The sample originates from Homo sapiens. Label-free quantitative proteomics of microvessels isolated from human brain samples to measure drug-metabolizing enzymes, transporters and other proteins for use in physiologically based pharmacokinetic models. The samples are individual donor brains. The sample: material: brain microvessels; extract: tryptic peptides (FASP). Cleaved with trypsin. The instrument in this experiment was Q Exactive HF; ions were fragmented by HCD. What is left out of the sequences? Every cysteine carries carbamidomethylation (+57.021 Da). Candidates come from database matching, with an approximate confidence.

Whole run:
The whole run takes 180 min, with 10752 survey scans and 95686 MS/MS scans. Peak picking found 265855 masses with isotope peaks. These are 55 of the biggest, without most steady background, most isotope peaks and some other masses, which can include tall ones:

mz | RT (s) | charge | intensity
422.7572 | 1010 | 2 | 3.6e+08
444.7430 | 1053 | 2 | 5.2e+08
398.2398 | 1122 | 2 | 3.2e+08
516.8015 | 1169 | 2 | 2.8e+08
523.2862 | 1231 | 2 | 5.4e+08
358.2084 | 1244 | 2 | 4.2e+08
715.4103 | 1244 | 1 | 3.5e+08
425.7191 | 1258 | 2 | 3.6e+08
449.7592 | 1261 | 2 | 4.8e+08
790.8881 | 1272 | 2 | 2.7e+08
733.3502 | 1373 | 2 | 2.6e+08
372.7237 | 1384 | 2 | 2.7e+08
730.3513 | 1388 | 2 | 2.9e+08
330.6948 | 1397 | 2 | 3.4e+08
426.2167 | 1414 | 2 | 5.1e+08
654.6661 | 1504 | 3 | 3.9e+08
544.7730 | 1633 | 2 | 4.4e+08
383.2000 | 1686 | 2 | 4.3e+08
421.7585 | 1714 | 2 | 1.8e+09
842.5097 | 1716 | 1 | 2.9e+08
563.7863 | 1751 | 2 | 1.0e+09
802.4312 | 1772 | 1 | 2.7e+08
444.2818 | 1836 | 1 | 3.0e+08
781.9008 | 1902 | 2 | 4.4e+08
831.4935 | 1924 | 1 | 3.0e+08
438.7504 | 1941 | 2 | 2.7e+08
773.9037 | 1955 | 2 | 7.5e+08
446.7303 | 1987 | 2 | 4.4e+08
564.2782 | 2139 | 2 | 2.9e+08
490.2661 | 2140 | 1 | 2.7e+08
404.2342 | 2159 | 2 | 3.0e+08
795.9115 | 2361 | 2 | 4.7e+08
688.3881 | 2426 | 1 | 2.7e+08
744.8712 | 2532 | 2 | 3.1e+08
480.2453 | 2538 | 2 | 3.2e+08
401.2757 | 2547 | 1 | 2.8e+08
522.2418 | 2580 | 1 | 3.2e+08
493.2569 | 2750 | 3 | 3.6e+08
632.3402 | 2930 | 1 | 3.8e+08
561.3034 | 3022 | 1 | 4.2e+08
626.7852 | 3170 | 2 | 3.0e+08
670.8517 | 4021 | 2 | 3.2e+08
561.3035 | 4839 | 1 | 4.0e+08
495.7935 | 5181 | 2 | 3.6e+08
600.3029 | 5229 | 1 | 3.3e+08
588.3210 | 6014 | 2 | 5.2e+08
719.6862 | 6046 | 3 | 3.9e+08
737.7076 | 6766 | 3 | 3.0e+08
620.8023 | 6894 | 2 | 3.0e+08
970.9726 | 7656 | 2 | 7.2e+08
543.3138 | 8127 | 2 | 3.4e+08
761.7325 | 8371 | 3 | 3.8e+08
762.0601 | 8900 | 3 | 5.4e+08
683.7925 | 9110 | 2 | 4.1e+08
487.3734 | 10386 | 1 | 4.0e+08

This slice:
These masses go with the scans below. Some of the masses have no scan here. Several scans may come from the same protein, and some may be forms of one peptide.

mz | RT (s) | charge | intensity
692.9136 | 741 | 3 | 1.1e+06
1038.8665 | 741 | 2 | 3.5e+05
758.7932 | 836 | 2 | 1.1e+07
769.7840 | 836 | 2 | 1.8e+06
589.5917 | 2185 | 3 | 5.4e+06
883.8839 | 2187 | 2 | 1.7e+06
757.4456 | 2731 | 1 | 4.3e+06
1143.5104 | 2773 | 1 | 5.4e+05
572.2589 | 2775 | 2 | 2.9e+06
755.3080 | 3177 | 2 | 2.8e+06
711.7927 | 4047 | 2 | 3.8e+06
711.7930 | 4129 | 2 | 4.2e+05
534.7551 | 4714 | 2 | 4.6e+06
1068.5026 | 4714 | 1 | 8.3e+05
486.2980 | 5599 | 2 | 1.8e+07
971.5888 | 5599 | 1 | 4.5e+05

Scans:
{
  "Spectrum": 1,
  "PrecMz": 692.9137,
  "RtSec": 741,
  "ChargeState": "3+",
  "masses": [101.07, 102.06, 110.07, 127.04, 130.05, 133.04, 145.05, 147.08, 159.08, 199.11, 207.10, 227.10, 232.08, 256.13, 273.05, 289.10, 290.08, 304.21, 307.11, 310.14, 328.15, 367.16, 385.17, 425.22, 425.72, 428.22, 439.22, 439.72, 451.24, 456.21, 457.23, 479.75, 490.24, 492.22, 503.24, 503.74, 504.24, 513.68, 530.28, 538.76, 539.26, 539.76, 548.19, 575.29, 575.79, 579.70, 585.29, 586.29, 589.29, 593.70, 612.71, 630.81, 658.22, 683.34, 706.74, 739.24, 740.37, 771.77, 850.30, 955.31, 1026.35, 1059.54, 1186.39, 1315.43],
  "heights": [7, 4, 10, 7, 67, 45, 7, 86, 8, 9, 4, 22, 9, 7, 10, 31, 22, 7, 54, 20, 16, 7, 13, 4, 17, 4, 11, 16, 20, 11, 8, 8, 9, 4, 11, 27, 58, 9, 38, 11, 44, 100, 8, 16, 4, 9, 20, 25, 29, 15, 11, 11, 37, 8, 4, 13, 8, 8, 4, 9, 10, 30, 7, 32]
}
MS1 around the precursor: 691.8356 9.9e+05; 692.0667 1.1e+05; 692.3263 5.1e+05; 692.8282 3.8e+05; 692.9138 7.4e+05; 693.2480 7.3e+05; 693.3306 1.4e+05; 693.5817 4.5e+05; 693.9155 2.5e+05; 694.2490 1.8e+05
Identified fragments: 147.08 [y1]; 307.11 [y2]; 739.24 [b6]; 955.31 [b8]; 1026.35 [b9]; 513.68 [b9^2]; 1186.39 [b10]; 593.70 [b10^2]; 1315.43 [b11]; 658.22 [b11^2]; 706.74 [b12^2]; 850.30 [b15^2]; 130.05 [y1-NH3]; 289.10 [y2-H2O]; 290.08 [y2-NH3]; 133.04 [a1]; 310.14 [int PET-H2O]; 328.15 [int PET]; 385.17 [int PETG]; 456.21 [int PETGA]; 101.07 [Imm-Q]; 102.06 [Imm-E]; 110.07 [Imm-H]
Ranked matches:
1. CSCHGHSEACEPETGACQ, 0.99
Protein: Basement membrane-specific heparan sulfate proteoglycan core protein (HSPG2, P98160)

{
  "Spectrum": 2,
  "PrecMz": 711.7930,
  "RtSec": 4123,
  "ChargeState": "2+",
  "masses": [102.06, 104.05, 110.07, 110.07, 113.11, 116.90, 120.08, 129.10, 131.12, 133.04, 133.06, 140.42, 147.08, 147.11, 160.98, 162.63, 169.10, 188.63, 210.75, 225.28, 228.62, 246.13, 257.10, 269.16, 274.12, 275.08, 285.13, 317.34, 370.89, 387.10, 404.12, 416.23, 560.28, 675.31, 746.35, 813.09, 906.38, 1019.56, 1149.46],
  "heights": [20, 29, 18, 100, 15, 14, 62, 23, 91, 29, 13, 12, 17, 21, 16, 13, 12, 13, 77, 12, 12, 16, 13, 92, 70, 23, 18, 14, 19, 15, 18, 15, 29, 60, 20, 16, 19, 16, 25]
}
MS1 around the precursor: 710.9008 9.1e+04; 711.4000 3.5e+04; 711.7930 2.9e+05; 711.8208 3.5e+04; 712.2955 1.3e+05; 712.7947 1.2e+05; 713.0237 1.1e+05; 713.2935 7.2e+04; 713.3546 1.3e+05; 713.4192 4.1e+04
Identified fragments: 269.16 [y2]; 416.23 [y3]; 560.28 [y5]; 675.31 [y6]; 746.35 [y7]; 906.38 [y8]; 1149.46 [y10]; 274.12 [b2]; 246.13 [a2]; 275.08 [int CN]; 285.13 [int FH]; 404.12 [int CNE]; 102.06 [Imm-E]; 110.07 [Imm-H]; 120.08 [Imm-F]; 133.04 [Imm-C(cam)]
Ranked matches:
1. LCNECADGSFHL, 0.99
Protein: Basement membrane-specific heparan sulfate proteoglycan core protein (HSPG2, P98160)

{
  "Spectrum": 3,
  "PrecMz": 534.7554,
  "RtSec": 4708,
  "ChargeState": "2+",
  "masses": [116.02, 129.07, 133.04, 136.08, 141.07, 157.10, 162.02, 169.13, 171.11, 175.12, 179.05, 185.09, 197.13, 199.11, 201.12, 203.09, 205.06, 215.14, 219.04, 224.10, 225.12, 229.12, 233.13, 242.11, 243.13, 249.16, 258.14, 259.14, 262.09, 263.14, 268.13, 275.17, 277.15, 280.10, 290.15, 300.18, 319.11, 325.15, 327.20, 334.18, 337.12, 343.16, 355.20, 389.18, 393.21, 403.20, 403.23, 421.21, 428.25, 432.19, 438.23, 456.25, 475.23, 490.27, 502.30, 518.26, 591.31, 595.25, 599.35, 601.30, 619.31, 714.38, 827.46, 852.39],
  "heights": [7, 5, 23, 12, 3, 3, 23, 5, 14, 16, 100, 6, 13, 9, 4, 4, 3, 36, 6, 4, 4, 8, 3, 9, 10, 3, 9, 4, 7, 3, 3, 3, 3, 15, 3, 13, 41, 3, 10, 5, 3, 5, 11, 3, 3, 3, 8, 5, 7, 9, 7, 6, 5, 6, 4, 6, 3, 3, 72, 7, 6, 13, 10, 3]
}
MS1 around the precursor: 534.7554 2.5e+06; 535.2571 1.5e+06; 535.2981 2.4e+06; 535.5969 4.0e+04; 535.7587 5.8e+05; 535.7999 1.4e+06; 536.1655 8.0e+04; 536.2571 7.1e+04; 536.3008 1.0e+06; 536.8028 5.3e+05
Identified fragments: 179.05 [y1]; 280.10 [y2]; 337.12 [y3]; 199.11 [b2]; 343.16 [b4]; 456.25 [b5]; 619.31 [b6]; 262.09 [y2-H2O]; 319.11 [y3-H2O]; 432.19 [y4-H2O]; 595.25 [y5-H2O]; 852.39 [y8-H2O]; 268.13 [b3-H2O]; 325.15 [b4-H2O]; 438.23 [b5-H2O]; 601.30 [b6-H2O]; 714.38 [b7-H2O]; 171.11 [a2]; 258.14 [a3]; 428.25 [a5]; 591.31 [a6]; 157.10 [int PS-CO]; 185.09 [int PS]; 224.10 [int PSG-H2O]; 242.11 [int PSG]; 249.16 [int LY-CO]; 277.15 [int LY]; 334.18 [int GLY]; 355.20 [int PSGL]; 421.21 [int SGLY]; 518.26 [int PSGLY]; 133.04 [Imm-C(cam)]; 136.08 [Imm-Y]
Ranked matches:
1. TPSGLYLGTC, 0.99
Protein: Basement membrane-specific heparan sulfate proteoglycan core protein (HSPG2, P98160)

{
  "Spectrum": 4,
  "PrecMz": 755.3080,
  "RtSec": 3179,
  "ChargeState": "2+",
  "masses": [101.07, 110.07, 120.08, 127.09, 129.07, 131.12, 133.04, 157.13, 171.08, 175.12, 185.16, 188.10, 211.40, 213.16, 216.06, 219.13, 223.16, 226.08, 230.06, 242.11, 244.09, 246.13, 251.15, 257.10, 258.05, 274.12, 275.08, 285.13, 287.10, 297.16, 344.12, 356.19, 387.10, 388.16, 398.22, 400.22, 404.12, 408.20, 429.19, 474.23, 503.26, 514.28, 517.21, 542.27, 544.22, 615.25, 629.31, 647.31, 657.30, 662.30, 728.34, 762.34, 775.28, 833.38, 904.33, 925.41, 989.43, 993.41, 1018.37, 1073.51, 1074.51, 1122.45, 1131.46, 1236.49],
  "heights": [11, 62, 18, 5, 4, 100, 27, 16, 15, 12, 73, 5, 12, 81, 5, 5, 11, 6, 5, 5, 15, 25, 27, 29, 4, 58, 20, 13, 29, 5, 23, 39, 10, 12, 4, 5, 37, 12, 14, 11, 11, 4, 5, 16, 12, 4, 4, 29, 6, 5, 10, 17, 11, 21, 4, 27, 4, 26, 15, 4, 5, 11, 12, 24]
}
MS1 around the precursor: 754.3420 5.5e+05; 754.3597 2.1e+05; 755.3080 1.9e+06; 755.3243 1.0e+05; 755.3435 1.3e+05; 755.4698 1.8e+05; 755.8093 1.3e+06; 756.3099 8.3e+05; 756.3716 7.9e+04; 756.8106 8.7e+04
Against scan 2, this peptide measures about 87.03 Da heavier. Shared peaks include scan 2's b2. Moved by the same mass: that scan's y2 to 356.19 (y3 here), y3 to 503.26 (y4 here), y5 to 647.31 (y6 here), y6 to 762.34 (y7 here), y7 to 833.38 (y8 here).
Identified fragments: 219.13 [y2]; 356.19 [y3]; 503.26 [y4]; 647.31 [y6]; 762.34 [y7]; 833.38 [y8]; 993.41 [y9]; 1122.45 [y10]; 1236.49 [y11]; 274.12 [b2]; 388.16 [b3]; 517.21 [b4]; 629.31 [y6-H2O]; 246.13 [a2]; 244.09 [int ADG]; 398.22 [int FHL]; 404.12 [int CNE]; 429.19 [int GSFH]; 110.07 [Imm-H]; 120.08 [Imm-F]; 133.04 [Imm-C(cam)]
Ranked matches:
1. LCNECADGSFHLS, 0.99
Protein: Basement membrane-specific heparan sulfate proteoglycan core protein (HSPG2, P98160)

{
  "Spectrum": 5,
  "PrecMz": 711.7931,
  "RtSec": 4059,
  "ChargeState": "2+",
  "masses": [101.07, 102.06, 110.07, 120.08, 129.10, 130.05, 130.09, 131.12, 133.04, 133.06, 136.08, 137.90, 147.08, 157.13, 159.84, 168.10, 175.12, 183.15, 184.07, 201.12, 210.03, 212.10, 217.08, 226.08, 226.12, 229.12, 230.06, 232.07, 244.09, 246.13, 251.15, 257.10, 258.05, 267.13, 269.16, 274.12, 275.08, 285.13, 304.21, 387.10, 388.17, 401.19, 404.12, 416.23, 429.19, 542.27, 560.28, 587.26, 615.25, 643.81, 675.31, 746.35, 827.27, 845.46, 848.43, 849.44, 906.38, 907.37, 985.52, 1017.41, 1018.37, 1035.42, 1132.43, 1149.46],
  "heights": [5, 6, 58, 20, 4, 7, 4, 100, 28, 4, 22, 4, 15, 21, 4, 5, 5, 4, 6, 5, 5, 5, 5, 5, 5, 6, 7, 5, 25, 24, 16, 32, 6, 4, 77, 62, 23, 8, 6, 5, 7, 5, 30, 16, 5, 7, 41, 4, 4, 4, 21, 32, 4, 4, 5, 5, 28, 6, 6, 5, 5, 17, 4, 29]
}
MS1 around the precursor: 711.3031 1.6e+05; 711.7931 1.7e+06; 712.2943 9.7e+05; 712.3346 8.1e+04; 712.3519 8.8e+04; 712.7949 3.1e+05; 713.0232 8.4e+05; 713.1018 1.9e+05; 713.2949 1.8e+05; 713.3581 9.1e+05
Same precursor as scan 2. The peaks in common include that scan's b2, y2, y3, y5, y6, y7, y8 and y10.
Identified fragments: 269.16 [y2]; 416.23 [y3]; 560.28 [y5]; 675.31 [y6]; 746.35 [y7]; 906.38 [y8]; 1035.42 [y9]; 1149.46 [y10]; 274.12 [b2]; 388.17 [b3]; 251.15 [y2-H2O]; 542.27 [y5-H2O]; 1017.41 [y9-H2O]; 1132.43 [y10-NH3]; 246.13 [a2]; 226.08 [int NE-H2O]; 232.07 [int CA]; 244.09 [int NE]; 275.08 [int CN]; 285.13 [int FH]; 404.12 [int CNE]; 429.19 [int GSFH]; 102.06 [Imm-E]; 110.07 [Imm-H]; 120.08 [Imm-F]; 133.04 [Imm-C(cam)]
Ranked matches:
1. LCNECADGSFHL, 0.99
Protein: Basement membrane-specific heparan sulfate proteoglycan core protein (HSPG2, P98160)

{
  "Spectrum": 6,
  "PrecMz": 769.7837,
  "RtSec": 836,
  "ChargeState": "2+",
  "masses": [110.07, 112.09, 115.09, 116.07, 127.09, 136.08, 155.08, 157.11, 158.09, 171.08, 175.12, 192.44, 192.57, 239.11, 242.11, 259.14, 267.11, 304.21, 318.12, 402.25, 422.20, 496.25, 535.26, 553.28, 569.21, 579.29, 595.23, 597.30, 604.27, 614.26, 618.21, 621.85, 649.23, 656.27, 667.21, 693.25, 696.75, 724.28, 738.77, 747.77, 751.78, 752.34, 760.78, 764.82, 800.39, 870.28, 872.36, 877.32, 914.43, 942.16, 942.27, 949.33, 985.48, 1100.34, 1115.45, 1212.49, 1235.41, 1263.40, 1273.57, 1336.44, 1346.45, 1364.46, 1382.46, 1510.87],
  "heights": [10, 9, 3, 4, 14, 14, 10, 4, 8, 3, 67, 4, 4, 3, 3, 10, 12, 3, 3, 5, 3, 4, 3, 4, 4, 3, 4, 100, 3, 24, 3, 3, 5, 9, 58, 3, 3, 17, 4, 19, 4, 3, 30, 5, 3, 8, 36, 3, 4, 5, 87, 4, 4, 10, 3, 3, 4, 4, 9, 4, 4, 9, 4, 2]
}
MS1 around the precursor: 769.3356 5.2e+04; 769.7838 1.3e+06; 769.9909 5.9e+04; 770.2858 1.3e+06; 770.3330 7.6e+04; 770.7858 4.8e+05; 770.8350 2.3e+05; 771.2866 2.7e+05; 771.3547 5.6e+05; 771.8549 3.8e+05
Identified fragments: 175.12 [y1]; 496.25 [y4]; 597.30 [y5]; 872.36 [y7]; 649.23 [y10^2]; 155.08 [b2]; 242.11 [b3]; 667.21 [b6]; 942.27 [b8]; 1100.34 [b10]; 1263.40 [b11]; 1364.46 [b12]; 157.11 [y1-H2O]; 158.09 [y1-NH3]; 259.14 [y2-NH3]; 422.20 [y3-NH3]; 579.29 [y5-H2O]; 1346.45 [b12-H2O]; 127.09 [a2]; 1235.41 [a11]; 760.78 [p-H2O^2]; 112.09 [Imm-R-NH3]; 136.08 [Imm-Y]
Ranked matches:
1. GPSCQDCDTGYTR with a sodium ion in place of a proton (+21.982 Da); the site is not settled, 0.90
Protein: Basement membrane-specific heparan sulfate proteoglycan core protein (HSPG2, P98160)

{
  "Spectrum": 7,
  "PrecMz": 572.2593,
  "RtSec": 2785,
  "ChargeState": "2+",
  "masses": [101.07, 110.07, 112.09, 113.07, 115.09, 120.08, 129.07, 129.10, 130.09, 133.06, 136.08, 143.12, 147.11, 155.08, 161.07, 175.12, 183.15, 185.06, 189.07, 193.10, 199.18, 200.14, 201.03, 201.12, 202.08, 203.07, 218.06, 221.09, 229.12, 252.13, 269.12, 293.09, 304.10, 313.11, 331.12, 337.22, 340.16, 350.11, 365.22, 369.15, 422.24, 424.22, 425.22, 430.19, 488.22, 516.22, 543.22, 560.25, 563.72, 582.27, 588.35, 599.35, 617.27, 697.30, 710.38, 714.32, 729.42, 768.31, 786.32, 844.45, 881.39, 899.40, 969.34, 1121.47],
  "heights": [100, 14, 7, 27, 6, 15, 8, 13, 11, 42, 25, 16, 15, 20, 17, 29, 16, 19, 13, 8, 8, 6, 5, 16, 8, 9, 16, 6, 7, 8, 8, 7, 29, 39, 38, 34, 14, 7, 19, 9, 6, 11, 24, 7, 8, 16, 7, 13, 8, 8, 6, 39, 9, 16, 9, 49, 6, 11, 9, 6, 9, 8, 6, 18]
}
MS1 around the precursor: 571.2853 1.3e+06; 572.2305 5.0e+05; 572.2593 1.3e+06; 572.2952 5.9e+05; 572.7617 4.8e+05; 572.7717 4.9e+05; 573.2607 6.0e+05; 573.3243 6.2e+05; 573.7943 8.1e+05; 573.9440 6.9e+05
Identified fragments: 133.06 [y1]; 293.09 [y2]; 350.11 [y3]; 560.25 [y5]; 617.27 [y6]; 714.32 [y7]; 203.07 [b2]; 331.12 [b3]; 430.19 [b4]; 543.22 [y5-NH3]; 697.30 [y7-NH3]; 185.06 [b2-H2O]; 313.11 [b3-H2O]; 252.13 [int PGP]; 365.22 [int PGPI]; 422.24 [int PGPIG]; 582.27 [int PGPIGC]; 101.07 [Imm-Q]
Ranked matches:
1. DSQVPGPIGCN, 0.99
Protein: Basement membrane-specific heparan sulfate proteoglycan core protein (HSPG2, P98160)

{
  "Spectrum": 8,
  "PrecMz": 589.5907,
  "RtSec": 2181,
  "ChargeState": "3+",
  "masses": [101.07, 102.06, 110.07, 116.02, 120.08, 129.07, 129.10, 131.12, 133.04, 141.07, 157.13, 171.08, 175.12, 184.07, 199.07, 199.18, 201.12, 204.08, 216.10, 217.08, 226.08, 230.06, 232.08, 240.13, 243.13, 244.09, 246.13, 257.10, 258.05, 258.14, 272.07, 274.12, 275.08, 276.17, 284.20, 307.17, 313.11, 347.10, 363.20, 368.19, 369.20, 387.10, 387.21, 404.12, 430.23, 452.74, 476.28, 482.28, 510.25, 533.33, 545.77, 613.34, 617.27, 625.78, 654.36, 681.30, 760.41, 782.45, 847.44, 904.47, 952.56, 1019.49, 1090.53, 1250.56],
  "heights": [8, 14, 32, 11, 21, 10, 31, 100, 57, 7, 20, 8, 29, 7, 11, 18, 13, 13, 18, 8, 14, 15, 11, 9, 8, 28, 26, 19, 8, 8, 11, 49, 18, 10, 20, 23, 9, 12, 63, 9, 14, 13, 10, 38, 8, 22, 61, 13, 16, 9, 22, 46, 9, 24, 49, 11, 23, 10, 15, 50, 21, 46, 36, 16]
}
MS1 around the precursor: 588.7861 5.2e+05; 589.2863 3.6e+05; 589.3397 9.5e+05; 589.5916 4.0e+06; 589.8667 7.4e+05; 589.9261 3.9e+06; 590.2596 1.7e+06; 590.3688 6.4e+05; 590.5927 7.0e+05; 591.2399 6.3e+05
Compared with scan 4, the neutral mass is about 257.15 Da heavier. Shared peaks include scan 4's b2. Moved by the same mass: scan 4's y2 to 476.28 (y4 here), y3 to 613.34 (y5 here), y4 to 760.41 (y6 here), y6 to 904.47 (y8 here), y7 to 1019.49 (y9 here).
Identified fragments: 175.12 [y1]; 276.17 [y2]; 363.20 [y3]; 476.28 [y4]; 613.34 [y5]; 307.17 [y5^2]; 760.41 [y6]; 847.44 [y7]; 904.47 [y8]; 452.74 [y8^2]; 1019.49 [y9]; 510.25 [y9^2]; 1090.53 [y10]; 545.77 [y10^2]; 1250.56 [y11]; 625.78 [y11^2]; 274.12 [b2]; 617.27 [y11-NH3^2]; 681.30 [y12-H2O^2]; 246.13 [a2]; 201.12 [int LS]; 204.08 [int CA-CO]; 216.10 [int NE-CO]; 226.08 [int NE-H2O]; 232.08 [int CA]; 244.09 [int NE]; 275.08 [int CN]; 347.10 [int CAD]; 404.12 [int CNE]; 102.06 [Imm-E]; 110.07 [Imm-H]; 120.08 [Imm-F]; 133.04 [Imm-C(cam)]
Ranked matches:
1. LCNECADGSFHLSTR, 0.99
Protein: Basement membrane-specific heparan sulfate proteoglycan core protein (HSPG2, P98160)

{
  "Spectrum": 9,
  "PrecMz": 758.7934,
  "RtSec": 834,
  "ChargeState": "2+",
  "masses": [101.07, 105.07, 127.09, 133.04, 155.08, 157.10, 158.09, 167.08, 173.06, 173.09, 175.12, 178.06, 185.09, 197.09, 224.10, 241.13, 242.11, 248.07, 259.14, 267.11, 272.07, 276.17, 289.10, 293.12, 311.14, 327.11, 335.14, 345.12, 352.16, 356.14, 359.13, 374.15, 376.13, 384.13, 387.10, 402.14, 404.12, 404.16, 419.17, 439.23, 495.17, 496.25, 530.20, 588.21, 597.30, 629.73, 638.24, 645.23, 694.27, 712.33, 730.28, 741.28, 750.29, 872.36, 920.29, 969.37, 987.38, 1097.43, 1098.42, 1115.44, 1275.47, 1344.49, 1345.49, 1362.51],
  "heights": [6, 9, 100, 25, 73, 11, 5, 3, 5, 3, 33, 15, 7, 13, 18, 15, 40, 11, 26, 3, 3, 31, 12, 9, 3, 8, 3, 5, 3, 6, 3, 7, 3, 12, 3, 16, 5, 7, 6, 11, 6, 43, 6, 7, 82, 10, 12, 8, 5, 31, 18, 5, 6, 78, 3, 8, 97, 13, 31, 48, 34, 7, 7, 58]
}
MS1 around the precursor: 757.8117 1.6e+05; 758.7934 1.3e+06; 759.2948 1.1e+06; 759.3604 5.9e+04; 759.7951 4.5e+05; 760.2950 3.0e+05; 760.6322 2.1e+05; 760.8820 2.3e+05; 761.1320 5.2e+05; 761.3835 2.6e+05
Against scan 6, this peptide measures about 21.98 Da lighter. The peaks in common include that scan's b2, b3, y1, y4, y5 and y7. Moved by the same mass, divided by the ion's charge: that scan's b6 to 645.23, b8 to 920.29, y10^2 to 638.24.
Identified fragments: 175.12 [y1]; 276.17 [y2]; 439.23 [y3]; 496.25 [y4]; 597.30 [y5]; 712.33 [y6]; 872.36 [y7]; 987.38 [y8]; 1115.44 [y9]; 1275.47 [y10]; 638.24 [y10^2]; 1362.51 [y11]; 730.28 [y12^2]; 155.08 [b2]; 242.11 [b3]; 402.14 [b4]; 530.20 [b5]; 645.23 [b6]; 920.29 [b8]; 158.09 [y1-NH3]; 259.14 [y2-NH3]; 969.37 [y8-H2O]; 1097.43 [y9-H2O]; 1098.42 [y9-NH3]; 629.73 [y10-NH3^2]; 1344.49 [y11-H2O]; 1345.49 [y11-NH3]; 224.10 [b3-H2O]; 384.13 [b4-H2O]; 127.09 [a2]; 374.15 [a4]; 750.29 [p-NH3^2]; 157.10 [int PS-CO]; 167.08 [int PS-H2O]; 185.09 [int PS]; 248.07 [int SC]; 289.10 [int CQ]; 327.11 [int PSC-H2O]; 345.12 [int PSC]; 376.13 [int SCQ]; 404.12 [int CQD]; 588.21 [int PSCQD]; 101.07 [Imm-Q]; 133.04 [Imm-C(cam)]
Ranked matches:
1. GPSCQDCDTGYTR, 0.99
Protein: Basement membrane-specific heparan sulfate proteoglycan core protein (HSPG2, P98160)

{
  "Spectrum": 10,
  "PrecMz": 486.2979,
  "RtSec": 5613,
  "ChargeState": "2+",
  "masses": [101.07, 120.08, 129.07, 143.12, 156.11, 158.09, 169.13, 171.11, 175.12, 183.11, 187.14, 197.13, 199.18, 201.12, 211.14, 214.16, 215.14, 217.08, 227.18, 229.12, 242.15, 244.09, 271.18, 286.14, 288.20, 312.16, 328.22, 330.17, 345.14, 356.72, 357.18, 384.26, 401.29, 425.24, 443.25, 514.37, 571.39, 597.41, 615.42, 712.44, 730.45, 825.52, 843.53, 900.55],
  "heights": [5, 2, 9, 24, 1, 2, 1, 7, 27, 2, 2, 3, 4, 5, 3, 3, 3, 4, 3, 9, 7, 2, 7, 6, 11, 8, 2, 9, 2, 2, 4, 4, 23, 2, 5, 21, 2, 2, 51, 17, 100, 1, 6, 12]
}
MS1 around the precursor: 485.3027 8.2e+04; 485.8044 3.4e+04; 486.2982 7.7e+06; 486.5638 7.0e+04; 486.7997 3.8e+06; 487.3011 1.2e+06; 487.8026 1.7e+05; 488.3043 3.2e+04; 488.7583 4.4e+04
Identified fragments: 175.12 [y1]; 288.20 [y2]; 401.29 [y3]; 514.37 [y4]; 615.42 [y5]; 730.45 [y6]; 843.53 [y7]; 900.55 [y8]; 129.07 [b2]; 242.15 [b3]; 357.18 [b4]; 158.09 [y1-NH3]; 271.18 [y2-NH3]; 384.26 [y3-NH3]; 597.41 [y5-H2O]; 712.44 [y6-H2O]; 356.72 [y6-H2O^2]; 825.52 [y7-H2O]; 101.07 [a2]; 214.16 [a3]; 143.12 [int GI-CO]; 171.11 [int GI]; 187.14 [int TL-CO]; 197.13 [int TL-H2O]; 199.18 [int LL-CO]; 201.12 [int ID-CO]; 215.14 [int TL]; 217.08 [int DT]; 227.18 [int LL]; 229.12 [int ID]; 286.14 [int GID]; 312.16 [int IDT-H2O]; 328.22 [int TLL]; 330.17 [int IDT]; 443.25 [int IDTL]
Ranked matches:
1. AGIDTLLIR, 0.99
Protein: Basement membrane-specific heparan sulfate proteoglycan core protein (HSPG2, P98160)

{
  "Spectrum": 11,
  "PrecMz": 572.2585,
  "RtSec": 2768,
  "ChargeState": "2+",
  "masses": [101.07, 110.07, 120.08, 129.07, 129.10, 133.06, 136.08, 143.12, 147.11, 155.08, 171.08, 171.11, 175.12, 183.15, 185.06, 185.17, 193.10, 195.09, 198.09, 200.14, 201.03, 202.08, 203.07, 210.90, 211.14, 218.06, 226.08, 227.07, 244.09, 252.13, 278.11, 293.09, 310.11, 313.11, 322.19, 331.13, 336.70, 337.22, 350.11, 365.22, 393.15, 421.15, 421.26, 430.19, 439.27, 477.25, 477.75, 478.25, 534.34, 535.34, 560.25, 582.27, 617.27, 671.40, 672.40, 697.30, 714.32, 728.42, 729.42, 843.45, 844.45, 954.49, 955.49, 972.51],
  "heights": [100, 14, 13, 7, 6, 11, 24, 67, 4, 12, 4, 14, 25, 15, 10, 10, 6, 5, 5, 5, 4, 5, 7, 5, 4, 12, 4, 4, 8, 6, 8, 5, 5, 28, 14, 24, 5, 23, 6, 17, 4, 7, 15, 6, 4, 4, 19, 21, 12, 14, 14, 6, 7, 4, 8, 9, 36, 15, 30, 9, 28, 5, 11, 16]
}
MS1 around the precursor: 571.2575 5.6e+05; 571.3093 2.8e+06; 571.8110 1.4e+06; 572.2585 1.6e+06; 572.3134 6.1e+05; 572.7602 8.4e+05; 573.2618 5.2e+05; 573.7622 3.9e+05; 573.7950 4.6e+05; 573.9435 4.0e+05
Same precursor as scan 7 and at about the same time. Recurring here: that scan's b3, b4, y1, y2, y3, y5, y6 and y7.
Identified fragments: 133.06 [y1]; 293.09 [y2]; 350.11 [y3]; 560.25 [y5]; 617.27 [y6]; 714.32 [y7]; 203.07 [b2]; 331.13 [b3]; 430.19 [b4]; 697.30 [y7-NH3]; 185.06 [b2-H2O]; 313.11 [b3-H2O]; 101.07 [Imm-Q]
Ranked matches:
1. DSQVPGPIGCN, 0.99
Protein: Basement membrane-specific heparan sulfate proteoglycan core protein (HSPG2, P98160)

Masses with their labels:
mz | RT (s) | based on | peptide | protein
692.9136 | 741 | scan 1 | CSCHGHSEACEPETGACQ | HSPG2
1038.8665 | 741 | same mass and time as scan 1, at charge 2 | CSCHGHSEACEPETGACQ | HSPG2
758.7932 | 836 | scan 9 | GPSCQDCDTGYTR | HSPG2
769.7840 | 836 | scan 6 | GPSCQDCDTGYTR, carrying a sodium ion in place of a proton (+21.982 Da) at an undetermined site | HSPG2
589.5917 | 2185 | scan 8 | LCNECADGSFHLSTR | HSPG2
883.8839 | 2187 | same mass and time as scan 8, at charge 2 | LCNECADGSFHLSTR | HSPG2
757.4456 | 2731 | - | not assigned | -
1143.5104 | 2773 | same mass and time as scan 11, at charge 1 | DSQVPGPIGCN | HSPG2
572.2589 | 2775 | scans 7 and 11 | DSQVPGPIGCN | HSPG2
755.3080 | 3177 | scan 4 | LCNECADGSFHLS | HSPG2
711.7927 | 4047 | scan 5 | LCNECADGSFHL | HSPG2
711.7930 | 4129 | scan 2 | LCNECADGSFHL | HSPG2
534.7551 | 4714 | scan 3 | TPSGLYLGTC | HSPG2
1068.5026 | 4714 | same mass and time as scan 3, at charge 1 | TPSGLYLGTC | HSPG2
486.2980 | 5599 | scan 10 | AGIDTLLIR | HSPG2
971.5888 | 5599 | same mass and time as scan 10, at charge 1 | AGIDTLLIR | HSPG2

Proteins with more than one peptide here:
- Scans 1, 2, 3, 4, 5, 6, 7, 8, 9, 10 and 11: 8 peptides of Basement membrane-specific heparan sulfate proteoglycan core protein (HSPG2, P98160). These scans cover residues 902-916, 1082-1090, 1134-1156, 1159-1176 and 1266-1276 of its 4391 residues.